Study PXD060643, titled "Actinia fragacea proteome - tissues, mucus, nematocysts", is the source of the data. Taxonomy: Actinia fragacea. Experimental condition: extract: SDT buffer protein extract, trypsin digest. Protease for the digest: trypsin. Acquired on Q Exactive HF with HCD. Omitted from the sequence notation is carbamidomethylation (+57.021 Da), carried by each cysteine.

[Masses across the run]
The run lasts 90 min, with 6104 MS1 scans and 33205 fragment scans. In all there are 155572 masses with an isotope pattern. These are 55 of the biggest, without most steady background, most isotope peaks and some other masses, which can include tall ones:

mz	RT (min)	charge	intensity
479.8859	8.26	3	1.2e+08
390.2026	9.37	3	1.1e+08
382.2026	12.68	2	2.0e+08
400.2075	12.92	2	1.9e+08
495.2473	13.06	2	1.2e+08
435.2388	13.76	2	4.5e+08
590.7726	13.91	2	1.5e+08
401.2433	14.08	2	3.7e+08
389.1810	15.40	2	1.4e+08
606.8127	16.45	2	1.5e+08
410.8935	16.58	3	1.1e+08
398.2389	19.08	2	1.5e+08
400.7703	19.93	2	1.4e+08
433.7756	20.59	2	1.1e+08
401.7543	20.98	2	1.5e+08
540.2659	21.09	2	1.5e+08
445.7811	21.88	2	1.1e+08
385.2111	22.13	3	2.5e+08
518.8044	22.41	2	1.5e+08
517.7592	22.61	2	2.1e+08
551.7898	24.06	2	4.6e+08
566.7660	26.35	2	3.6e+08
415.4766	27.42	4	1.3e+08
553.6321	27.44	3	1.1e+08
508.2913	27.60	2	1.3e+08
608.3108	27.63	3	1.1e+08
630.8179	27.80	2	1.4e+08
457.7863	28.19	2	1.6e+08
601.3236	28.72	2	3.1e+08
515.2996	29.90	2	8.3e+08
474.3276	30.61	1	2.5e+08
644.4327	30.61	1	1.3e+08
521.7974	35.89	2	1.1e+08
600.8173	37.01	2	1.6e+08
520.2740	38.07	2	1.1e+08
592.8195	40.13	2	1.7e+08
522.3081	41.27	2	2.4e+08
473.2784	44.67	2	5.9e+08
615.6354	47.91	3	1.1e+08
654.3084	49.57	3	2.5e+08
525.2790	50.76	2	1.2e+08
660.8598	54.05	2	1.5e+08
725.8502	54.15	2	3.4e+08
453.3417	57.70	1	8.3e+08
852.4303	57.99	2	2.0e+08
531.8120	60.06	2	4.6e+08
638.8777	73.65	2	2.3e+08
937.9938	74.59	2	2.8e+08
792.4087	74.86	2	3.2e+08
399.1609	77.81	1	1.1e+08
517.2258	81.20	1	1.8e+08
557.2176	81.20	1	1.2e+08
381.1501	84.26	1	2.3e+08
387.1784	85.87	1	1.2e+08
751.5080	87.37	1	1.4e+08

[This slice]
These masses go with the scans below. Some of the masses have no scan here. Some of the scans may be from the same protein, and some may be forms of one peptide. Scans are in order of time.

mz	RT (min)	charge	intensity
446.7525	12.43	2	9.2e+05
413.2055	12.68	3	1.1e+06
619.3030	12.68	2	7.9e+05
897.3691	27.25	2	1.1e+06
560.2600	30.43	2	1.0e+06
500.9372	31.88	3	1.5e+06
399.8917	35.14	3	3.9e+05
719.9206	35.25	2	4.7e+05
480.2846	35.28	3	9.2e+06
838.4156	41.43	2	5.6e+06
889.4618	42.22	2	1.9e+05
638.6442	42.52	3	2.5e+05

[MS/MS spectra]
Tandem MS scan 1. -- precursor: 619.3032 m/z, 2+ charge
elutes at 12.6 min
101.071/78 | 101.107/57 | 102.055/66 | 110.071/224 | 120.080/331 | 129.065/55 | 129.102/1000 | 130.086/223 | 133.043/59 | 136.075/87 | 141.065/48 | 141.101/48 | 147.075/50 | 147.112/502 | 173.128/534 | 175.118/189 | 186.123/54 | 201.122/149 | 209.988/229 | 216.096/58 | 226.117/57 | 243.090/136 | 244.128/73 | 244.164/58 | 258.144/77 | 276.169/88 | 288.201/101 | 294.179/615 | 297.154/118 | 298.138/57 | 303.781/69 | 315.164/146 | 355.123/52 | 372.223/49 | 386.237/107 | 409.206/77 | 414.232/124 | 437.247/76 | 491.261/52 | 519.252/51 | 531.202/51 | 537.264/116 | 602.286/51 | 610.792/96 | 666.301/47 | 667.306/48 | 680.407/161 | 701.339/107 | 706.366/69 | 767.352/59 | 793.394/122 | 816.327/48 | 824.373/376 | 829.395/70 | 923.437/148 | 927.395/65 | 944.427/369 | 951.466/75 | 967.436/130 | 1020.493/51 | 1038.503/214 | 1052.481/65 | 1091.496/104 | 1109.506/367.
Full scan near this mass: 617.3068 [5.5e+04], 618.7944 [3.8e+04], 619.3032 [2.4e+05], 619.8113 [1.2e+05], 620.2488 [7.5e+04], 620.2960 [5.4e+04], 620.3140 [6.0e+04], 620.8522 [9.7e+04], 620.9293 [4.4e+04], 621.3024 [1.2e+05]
Ion assignments: 147.112 y1 +K, 294.179 y2 +F, 409.206 y3 +D, 537.264 y4 +Q, 666.301 y5 +E, 767.352 y6 +T, 824.373 y7 +G, 923.437 y8 +V, 1052.481 y9 +E, 1109.506 y10 +G, 186.123 b2 +KG, 315.164 b3 +E, 414.232 b4 +V, 701.339 b7 +GTE, 829.395 b8 +Q, 944.427 b9 +D, 1091.496 b10 +F, 129.102 y1-H2O, 130.086 y1-NH3, 276.169 y2-H2O, 519.252 y4-H2O, 297.154 b3-H2O, 298.138 b3-NH3, 927.395 b9-NH3, 101.107 a1, 386.237 a4, 610.792 prec-NH3^2, 258.144 internal VGT, 101.071 immonium Q, 102.055 immonium E, 120.080 immonium F
ID: KGEVGTEQDFK
Estimated probability: 99%
Runners-up: none
Protein: Uncharacterized protein LOC116301615 (LOC116301615, A0A6P8IID2, Actinia tenebrosa)

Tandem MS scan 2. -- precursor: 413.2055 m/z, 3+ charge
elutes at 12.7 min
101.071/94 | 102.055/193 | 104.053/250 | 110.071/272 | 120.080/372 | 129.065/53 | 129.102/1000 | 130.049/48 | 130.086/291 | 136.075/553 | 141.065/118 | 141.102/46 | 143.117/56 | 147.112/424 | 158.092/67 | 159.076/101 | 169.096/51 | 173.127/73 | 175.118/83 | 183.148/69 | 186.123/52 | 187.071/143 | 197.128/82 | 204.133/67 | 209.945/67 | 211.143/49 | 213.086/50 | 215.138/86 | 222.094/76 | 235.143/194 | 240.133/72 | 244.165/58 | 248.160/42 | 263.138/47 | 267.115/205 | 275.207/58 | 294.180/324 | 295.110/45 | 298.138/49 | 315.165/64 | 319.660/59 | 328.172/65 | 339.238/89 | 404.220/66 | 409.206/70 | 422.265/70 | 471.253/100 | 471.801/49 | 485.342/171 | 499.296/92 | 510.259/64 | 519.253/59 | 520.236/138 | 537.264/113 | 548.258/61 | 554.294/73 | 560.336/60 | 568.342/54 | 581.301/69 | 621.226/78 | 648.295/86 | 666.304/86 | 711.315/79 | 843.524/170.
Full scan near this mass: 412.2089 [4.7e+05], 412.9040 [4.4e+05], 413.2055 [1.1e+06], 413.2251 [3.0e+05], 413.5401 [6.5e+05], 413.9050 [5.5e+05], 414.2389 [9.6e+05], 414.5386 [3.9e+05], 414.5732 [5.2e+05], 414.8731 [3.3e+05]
Same neutral mass as scan 1, in a different charge state and at about the same time. Recurring here: scan 1's b2, b3, y1, y2, y3, y4 and y5.
Ion assignments: 147.112 y1 +K, 294.180 y2 +F, 409.206 y3 +D, 537.264 y4 +Q, 666.304 y5 +E, 186.123 b2 +KG, 315.165 b3 +E, 471.253 b5 +VG, 129.102 y1-H2O, 130.086 y1-NH3, 519.253 y4-H2O, 520.236 y4-NH3, 648.295 y5-H2O, 169.096 b2-NH3, 298.138 b3-NH3, 554.294 b6-H2O, 101.071 immonium Q, 102.055 immonium E, 120.080 immonium F
ID: KGEVGTEQDFK
Estimated probability: 99%
Runners-up: none
Protein: Uncharacterized protein LOC116301615 (LOC116301615, A0A6P8IID2, Actinia tenebrosa)

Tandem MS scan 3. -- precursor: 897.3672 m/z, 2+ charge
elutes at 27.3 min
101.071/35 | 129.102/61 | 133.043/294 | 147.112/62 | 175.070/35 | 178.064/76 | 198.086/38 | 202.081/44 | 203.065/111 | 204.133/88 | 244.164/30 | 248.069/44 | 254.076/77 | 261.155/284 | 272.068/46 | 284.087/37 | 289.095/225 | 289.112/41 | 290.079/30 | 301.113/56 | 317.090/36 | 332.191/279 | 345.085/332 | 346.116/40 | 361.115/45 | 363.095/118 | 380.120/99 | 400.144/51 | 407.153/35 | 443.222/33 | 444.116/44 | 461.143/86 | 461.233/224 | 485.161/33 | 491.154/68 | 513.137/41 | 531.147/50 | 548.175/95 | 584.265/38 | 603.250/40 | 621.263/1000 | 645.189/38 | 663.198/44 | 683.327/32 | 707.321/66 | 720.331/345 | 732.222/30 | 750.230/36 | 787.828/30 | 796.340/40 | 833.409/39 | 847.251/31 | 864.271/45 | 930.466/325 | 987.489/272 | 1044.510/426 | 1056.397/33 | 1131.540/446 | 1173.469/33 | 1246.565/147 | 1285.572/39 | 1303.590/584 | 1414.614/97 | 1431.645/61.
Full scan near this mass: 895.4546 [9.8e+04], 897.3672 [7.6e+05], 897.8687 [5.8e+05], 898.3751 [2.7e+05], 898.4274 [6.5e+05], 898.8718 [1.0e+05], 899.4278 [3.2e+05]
Ion assignments: 147.112 y1 +K, 204.133 y2 +G, 261.155 y3 +G, 332.191 y4 +A, 461.233 y5 +E, 621.263 y6 +C, 720.331 y7 +V, 833.409 y8 +L, 930.466 y9 +P, 987.489 y10 +G, 1044.510 y11 +G, 1131.540 y12 +S, 1246.565 y13 +D, 1303.590 y14 +G, 1431.645 y15 +Q, 796.340 y16^2 +C, 203.065 b2 +DS, 363.095 b3 +C, 491.154 b4 +Q, 548.175 b5 +G, 663.198 b6 +D, 750.230 b7 +S, 864.271 b9 +GG, 1173.469 b12 +PLV, 129.102 y1-H2O, 443.222 y5-H2O, 603.250 y6-H2O, 1285.572 y14-H2O, 1414.614 y15-NH3, 707.321 y15-H2O^2, 787.828 y16-NH3^2, 345.085 b3-H2O, 531.147 b5-NH3, 645.189 b6-H2O, 732.222 b7-H2O, 847.251 b9-NH3, 1056.397 b11-H2O, 175.070 a2, 202.081 internal SGG, 248.069 internal SC, 272.068 internal CE-H2O, 289.095 internal CQ, 290.079 internal CE, 301.113 internal QGD, 346.116 internal CQG, 361.115 internal CEA, 461.143 internal CQGD, 101.071 immonium Q, 133.043 immonium C(cam)
ID: DSCQGDSGGPLVCEAGGK
Estimated probability: 90%
Runners-up: none
Protein: Uncharacterized protein LOC116301615 (LOC116301615, A0A6P8IID2, Actinia tenebrosa)

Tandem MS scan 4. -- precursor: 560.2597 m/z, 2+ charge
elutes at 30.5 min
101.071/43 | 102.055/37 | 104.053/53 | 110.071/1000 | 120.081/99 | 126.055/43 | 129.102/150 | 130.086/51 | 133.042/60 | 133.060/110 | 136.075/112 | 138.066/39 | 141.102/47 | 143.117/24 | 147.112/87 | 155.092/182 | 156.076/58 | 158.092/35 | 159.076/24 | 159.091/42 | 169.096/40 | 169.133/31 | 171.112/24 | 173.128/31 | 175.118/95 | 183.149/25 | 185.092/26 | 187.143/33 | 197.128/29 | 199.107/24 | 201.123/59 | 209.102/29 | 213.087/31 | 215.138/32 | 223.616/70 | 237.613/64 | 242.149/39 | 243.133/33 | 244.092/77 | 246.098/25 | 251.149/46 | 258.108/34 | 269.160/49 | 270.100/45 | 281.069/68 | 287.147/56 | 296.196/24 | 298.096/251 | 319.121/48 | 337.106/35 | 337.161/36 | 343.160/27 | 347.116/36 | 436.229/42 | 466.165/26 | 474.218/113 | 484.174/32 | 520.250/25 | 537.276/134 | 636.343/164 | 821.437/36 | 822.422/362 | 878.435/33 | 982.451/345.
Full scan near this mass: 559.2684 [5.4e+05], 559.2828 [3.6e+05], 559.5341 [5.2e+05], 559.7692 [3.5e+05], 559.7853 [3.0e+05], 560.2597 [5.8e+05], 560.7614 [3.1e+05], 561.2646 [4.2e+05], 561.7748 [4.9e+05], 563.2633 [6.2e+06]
Ion assignments: no assignments
ID: not identified

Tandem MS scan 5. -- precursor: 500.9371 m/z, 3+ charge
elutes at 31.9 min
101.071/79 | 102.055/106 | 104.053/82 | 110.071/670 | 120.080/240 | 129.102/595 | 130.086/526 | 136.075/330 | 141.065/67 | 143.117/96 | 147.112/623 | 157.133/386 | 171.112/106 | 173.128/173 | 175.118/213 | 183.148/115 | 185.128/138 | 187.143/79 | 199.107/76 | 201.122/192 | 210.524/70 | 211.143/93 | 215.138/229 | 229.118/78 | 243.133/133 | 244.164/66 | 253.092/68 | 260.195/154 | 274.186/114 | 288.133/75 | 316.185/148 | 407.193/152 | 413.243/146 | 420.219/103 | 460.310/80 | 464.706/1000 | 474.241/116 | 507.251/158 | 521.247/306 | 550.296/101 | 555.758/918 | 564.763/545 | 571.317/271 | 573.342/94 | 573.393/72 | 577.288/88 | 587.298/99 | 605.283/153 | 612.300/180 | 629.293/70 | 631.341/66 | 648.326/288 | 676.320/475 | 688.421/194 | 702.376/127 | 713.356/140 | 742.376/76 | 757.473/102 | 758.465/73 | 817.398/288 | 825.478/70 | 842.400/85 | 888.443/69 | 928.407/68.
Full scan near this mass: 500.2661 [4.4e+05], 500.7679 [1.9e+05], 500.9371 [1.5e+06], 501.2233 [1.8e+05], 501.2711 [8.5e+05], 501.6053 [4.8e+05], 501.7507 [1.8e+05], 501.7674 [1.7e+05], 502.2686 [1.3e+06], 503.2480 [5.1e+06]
Ion assignments: 147.112 y1 +K, 260.195 y2 +L, 187.143 y3^2 +L, 460.310 y4 +S, 573.393 y5 +I, 688.421 y6 +D, 825.478 y7 +H, 413.243 y7^2, 474.241 b4, 605.283 b5 +M, 676.320 b6 +A, 407.193 b7^2 +H, 928.407 b8 +D, 464.706 b8^2, 521.247 b9^2 +I, 564.763 b10^2 +S, 129.102 y1-H2O, 130.086 y1-NH3, 555.758 b10-H2O^2, 612.300 b11-H2O^2, 577.288 a5, 648.326 a6, 173.128 internal IS-CO, 201.122 internal IS, 229.118 internal DI, 253.092 internal HD, 104.053 immonium M, 110.071 immonium H, 136.075 immonium Y
ID: RPYGMAHDISLLK
Estimated probability: 99%
Runners-up: none
Protein: Uncharacterized protein LOC116301615 (LOC116301615, A0A6P8IID2, Actinia tenebrosa)

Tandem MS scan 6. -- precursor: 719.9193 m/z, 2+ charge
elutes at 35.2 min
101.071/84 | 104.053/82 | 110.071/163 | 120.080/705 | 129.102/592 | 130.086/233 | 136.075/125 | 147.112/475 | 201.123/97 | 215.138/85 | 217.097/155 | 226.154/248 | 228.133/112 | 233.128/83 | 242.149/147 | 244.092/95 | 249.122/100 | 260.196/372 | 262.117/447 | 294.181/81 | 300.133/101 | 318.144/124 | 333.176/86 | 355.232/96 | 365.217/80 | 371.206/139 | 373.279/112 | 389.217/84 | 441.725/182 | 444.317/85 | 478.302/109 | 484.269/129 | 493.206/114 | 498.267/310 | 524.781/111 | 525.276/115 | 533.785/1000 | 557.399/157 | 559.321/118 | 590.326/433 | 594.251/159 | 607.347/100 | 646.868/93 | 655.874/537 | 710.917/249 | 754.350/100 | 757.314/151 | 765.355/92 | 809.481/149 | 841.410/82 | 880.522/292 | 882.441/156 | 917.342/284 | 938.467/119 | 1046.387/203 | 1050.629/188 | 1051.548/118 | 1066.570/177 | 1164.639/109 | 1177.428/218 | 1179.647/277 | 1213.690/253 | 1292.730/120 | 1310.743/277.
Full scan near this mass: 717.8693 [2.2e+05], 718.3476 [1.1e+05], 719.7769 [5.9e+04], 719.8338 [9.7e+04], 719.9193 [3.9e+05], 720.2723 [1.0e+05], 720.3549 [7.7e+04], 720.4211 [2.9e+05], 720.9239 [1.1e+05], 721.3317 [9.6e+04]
Ion assignments: 147.112 y1 +K, 260.196 y2 +L, 373.279 y3 +L, 444.317 y4 +A, 557.399 y5 +I, 809.481 y7 +HD, 880.522 y8 +A, 1050.629 y10 +GI, 1213.690 y11 +Y, 607.347 y11^2, 1310.743 y12 +P, 655.874 y12^2, 226.154 b2 +KP, 389.217 b3 +Y, 559.321 b5 +GI, 882.441 b8 +AHD, 441.725 b8^2, 498.267 b9^2 +I, 1066.570 b10 +A, 533.785 b10^2, 1179.647 b11 +L, 590.326 b11^2, 1292.730 b12 +L, 646.868 b12^2, 129.102 y1-H2O, 130.086 y1-NH3, 371.206 b3-H2O, 524.781 b10-H2O^2, 525.276 b10-NH3^2, 710.917 prec-H2O^2, 242.149 internal GIA, 318.144 internal PYG, 110.071 immonium H, 136.075 immonium Y
ID: KPYGIAHDIALLK
Estimated probability: 99%
Runners-up: none
Protein: Uncharacterized protein LOC116301615 (LOC116301615, A0A6P8IID2, Actinia tenebrosa)

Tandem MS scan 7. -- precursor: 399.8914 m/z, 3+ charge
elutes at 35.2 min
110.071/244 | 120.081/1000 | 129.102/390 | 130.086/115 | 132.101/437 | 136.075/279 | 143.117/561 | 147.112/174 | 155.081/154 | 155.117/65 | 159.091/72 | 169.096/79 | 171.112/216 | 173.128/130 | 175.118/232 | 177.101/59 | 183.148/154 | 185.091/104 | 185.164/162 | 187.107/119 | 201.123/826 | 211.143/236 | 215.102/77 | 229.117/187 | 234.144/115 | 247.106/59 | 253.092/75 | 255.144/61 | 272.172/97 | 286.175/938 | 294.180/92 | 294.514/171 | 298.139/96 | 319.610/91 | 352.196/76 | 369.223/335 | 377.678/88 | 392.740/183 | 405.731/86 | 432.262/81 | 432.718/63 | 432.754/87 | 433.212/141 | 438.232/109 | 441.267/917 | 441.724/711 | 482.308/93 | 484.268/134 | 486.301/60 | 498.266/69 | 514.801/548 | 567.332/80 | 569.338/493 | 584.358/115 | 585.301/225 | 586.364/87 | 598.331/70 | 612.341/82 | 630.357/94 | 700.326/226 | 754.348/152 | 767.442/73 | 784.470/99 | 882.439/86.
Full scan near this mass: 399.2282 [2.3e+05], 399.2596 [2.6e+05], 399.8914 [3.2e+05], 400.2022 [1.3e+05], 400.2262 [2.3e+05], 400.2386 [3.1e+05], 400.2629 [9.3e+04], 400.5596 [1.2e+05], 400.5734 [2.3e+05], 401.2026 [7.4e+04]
Compared with scan 6, this peptide measures about 241.17 Da lighter. The peaks in common include that scan's b8, b8^2 and b9^2.
Ion assignments: 132.101 y1 +L, 630.357 b6, 882.439 b8 +HD, 441.724 b8^2, 498.266 b9^2 +I, 612.341 b6-H2O, 432.718 b8-H2O^2, 433.212 b8-NH3^2, 110.071 immonium H, 136.075 immonium Y
ID: KPYGIAHDIAL
Estimated probability: 60%
Runners-up: none
Protein: Uncharacterized protein LOC116301615 (LOC116301615, A0A6P8IID2, Actinia tenebrosa), if the peptide is right

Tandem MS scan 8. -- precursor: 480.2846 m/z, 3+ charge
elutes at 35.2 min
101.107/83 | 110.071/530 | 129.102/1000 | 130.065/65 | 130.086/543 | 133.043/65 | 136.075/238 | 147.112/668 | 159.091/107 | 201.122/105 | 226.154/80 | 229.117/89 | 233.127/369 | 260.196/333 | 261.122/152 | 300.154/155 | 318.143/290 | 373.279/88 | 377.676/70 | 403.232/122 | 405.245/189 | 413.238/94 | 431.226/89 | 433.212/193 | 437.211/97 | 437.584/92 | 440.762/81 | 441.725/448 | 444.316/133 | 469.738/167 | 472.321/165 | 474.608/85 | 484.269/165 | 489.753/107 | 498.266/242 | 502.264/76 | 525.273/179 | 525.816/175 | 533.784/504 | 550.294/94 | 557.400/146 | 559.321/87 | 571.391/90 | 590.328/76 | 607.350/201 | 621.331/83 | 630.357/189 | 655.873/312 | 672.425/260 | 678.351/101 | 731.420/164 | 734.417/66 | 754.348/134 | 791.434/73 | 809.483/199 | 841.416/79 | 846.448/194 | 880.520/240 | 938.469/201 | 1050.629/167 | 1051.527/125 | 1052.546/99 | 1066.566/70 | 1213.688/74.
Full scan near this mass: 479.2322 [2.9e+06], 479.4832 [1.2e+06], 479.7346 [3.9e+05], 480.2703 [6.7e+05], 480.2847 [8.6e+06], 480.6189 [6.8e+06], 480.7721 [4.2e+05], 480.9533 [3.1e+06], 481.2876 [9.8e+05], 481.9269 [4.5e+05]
The same neutral mass as scan 6, at another charge and at about the same time. Shared peaks include that scan's y4, y5, y7, y8, y10, y11, y11^2 and y12^2.
Ion assignments: 147.112 y1 +K, 260.196 y2 +L, 373.279 y3 +L, 444.316 y4 +A, 557.400 y5 +I, 672.425 y6 +D, 809.483 y7 +H, 405.245 y7^2, 880.520 y8 +A, 440.762 y8^2, 1050.629 y10 +GI, 525.816 y10^2, 1213.688 y11 +Y, 607.350 y11^2, 655.873 y12^2 +P, 437.584 y12^3, 226.154 b2 +KP, 559.321 b5 +YGI, 630.357 b6 +A, 441.725 b8^2 +HD, 498.266 b9^2 +I, 1066.566 b10 +A, 533.784 b10^2, 590.328 b11^2 +L, 129.102 y1-H2O, 130.086 y1-NH3, 433.212 b8-NH3^2, 489.753 b9-NH3^2, 525.273 b10-NH3^2, 101.107 a1, 474.608 prec-NH3^3, 201.122 internal DI-CO, 229.117 internal DI, 233.127 internal PY-CO, 261.122 internal PY, 300.154 internal DIA, 318.143 internal PYG, 413.238 internal DIAL, 431.226 internal PYGI, 437.211 internal IAHD, 502.264 internal PYGIA, 110.071 immonium H, 136.075 immonium Y
ID: KPYGIAHDIALLK
Estimated probability: 99%
Runners-up: none
Protein: Uncharacterized protein LOC116301615 (LOC116301615, A0A6P8IID2, Actinia tenebrosa)

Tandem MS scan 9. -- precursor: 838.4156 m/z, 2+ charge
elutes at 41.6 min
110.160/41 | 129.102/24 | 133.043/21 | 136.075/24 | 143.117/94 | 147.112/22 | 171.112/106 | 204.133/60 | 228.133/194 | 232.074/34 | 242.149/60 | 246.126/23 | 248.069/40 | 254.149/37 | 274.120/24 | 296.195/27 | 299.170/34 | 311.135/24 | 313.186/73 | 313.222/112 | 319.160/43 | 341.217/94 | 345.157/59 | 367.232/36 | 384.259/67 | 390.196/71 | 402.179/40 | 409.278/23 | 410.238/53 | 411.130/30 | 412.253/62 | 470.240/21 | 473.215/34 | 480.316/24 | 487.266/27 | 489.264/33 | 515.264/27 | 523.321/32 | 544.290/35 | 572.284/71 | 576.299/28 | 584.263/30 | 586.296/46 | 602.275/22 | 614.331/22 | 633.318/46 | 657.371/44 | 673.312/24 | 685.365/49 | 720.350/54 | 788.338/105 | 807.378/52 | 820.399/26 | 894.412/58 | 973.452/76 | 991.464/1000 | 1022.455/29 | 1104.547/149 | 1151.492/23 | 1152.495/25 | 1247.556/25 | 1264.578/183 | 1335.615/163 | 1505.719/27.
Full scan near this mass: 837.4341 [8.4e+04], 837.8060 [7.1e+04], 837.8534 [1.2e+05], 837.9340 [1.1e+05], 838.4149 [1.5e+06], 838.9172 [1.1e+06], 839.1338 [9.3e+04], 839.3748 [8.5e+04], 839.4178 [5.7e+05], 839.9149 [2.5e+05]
Ion assignments: 147.112 y1 +K, 204.133 y2 +G, 319.160 y3 +D, 390.196 y4 +A, 489.264 y5 +V, 576.299 y6 +S, 633.318 y7 +G, 720.350 y8 +S, 807.378 y9 +S, 894.412 y10 +S, 991.464 y11 +P, 1104.547 y12 +L, 1264.578 y13 +C, 1335.615 y14 +A, 1505.719 y16 +GL, 171.112 b2 +AV, 228.133 b3 +G, 341.217 b4 +L, 412.253 b5 +A, 572.284 b6 +C, 685.365 b7 +L, 129.102 y1-H2O, 973.452 y11-H2O, 1247.556 y13-NH3, 143.117 a2, 313.222 a4, 384.259 a5, 544.290 a6, 657.371 a7, 232.074 internal AC, 242.149 internal GLA, 246.126 internal CL-CO, 274.120 internal CL, 345.157 internal LAC, 402.179 internal GLAC, 133.043 immonium C(cam)
ID: AVGLACLPSSSGSVADGK
Estimated probability: 99%
Runners-up: none
Protein: Uncharacterized protein LOC116301615 (LOC116301615, A0A6P8IID2, Actinia tenebrosa)

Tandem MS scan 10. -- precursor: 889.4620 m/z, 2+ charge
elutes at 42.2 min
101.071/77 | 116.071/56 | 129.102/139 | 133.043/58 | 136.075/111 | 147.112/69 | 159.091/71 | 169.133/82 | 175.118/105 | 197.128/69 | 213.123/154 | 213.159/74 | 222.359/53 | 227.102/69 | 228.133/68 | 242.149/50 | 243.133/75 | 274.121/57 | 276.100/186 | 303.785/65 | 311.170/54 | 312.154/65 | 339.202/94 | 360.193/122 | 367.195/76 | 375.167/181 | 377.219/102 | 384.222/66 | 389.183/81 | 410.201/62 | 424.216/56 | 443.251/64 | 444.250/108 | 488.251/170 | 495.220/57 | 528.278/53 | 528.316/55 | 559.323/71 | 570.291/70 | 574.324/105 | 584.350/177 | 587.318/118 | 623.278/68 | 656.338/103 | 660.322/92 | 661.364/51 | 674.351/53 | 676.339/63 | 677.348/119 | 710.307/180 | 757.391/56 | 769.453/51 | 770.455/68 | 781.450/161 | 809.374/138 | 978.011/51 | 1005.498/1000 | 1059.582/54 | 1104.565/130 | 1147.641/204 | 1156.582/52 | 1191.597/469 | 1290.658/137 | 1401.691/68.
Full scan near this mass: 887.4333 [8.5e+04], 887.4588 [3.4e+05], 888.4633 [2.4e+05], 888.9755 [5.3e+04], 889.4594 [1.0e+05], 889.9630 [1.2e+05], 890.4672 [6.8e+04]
Ion assignments: 147.112 y1 +K, 495.220 y4 +STC, 623.278 y5 +Q, 710.307 y6 +S, 809.374 y7 +V, 1005.498 y9 +PV, 1104.565 y10 +V, 1191.597 y11 +S, 1290.658 y12 +V, 213.159 b2 +VL, 360.193 b3 +M[+15.9949], 488.251 b4 +Q, 587.318 b5 +V, 674.351 b6 +S, 129.102 y1-H2O, 1401.691 y13-NH3, 570.291 b5-NH3, 656.338 b6-H2O, 559.323 a5, 169.133 internal VP-CO, 197.128 internal VP, 228.133 internal QV, 276.100 internal M[+15.9949]Q, 375.167 internal M[+15.9949]QV, 389.183 internal LM[+15.9949]Q, 101.071 immonium Q, 133.043 immonium C(cam)
ID: VLM[+15.9949]QVSVPVVSQSTCK
Estimated probability: 99%
Runners-up: none
Protein: Uncharacterized protein LOC116301615 (LOC116301615, A0A6P8IID2, Actinia tenebrosa)

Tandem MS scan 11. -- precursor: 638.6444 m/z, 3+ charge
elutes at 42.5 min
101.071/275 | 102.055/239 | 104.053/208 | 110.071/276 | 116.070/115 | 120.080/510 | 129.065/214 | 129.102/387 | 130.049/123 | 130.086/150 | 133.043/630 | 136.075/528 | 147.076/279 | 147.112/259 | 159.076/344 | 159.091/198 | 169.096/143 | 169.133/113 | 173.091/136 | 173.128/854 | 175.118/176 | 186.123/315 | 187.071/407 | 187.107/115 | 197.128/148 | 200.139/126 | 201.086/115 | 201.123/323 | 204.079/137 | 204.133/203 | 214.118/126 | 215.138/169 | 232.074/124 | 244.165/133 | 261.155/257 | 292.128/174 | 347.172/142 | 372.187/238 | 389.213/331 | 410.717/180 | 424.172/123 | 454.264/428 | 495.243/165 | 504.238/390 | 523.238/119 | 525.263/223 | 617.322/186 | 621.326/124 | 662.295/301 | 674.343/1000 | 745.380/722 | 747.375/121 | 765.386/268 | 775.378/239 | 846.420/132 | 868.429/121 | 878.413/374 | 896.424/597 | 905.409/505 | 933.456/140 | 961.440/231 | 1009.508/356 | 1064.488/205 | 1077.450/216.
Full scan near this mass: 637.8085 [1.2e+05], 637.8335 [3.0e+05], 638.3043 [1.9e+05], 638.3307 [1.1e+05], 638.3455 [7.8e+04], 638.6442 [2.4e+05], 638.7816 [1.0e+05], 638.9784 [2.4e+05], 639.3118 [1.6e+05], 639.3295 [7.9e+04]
Ion assignments: 147.112 y1 +K, 204.133 y2 +G, 261.155 y3 +G, 389.213 y4 +Q, 504.238 y5 +D, 617.322 y6 +L, 674.343 y7 +G, 745.380 y8 +A, 905.409 y9 +C, 129.065 b2 +GA, 765.386 b8, 896.424 b9 +M, 1009.508 b10 +I, 129.102 y1-H2O, 130.086 y1-NH3, 186.123 y2-H2O, 187.107 y2-NH3, 372.187 y4-NH3, 747.375 b8-H2O, 878.413 b9-H2O, 101.071 a2, 868.429 a9, 173.091 internal AE-CO, 201.086 internal AE, 204.079 internal CA-CO, 232.074 internal CA, 102.055 immonium E, 104.053 immonium M, 110.071 immonium H, 133.043 immonium C(cam)
ID: GAELIHGSMICAGLDQGGK
Estimated probability: 99%
Runners-up: none
Protein: Uncharacterized protein LOC116301615 (LOC116301615, A0A6P8IID2, Actinia tenebrosa)

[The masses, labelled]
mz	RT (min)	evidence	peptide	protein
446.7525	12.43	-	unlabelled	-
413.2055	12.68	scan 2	KGEVGTEQDFK	Uncharacterized protein LOC116301615 (A0A6P8IID2)
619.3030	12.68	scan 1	KGEVGTEQDFK	Uncharacterized protein LOC116301615 (A0A6P8IID2)
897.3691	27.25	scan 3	DSCQGDSGGPLVCEAGGK	Uncharacterized protein LOC116301615 (A0A6P8IID2)
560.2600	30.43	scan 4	unlabelled	-
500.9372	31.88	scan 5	RPYGMAHDISLLK	Uncharacterized protein LOC116301615 (A0A6P8IID2)
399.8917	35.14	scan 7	KPYGIAHDIAL (uncertain)	Uncharacterized protein LOC116301615 (A0A6P8IID2), if the peptide is right
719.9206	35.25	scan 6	KPYGIAHDIALLK	Uncharacterized protein LOC116301615 (A0A6P8IID2)
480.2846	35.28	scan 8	KPYGIAHDIALLK	Uncharacterized protein LOC116301615 (A0A6P8IID2)
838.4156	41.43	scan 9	AVGLACLPSSSGSVADGK	Uncharacterized protein LOC116301615 (A0A6P8IID2)
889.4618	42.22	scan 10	VLM[+15.9949]QVSVPVVSQSTCK	Uncharacterized protein LOC116301615 (A0A6P8IID2)
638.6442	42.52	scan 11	GAELIHGSMICAGLDQGGK	Uncharacterized protein LOC116301615 (A0A6P8IID2)

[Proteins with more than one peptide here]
- Scans 1, 2, 3, 5, 6, 8, 9, 10 and 11: 7 peptides of Uncharacterized protein LOC116301615 (LOC116301615, A0A6P8IID2, Actinia tenebrosa). These scans cover residues 166-178, 224-239, 261-278, 457-467, 557-575, 838-850 and 860-877 of its 1655 residues. Scan 7 may belong here too.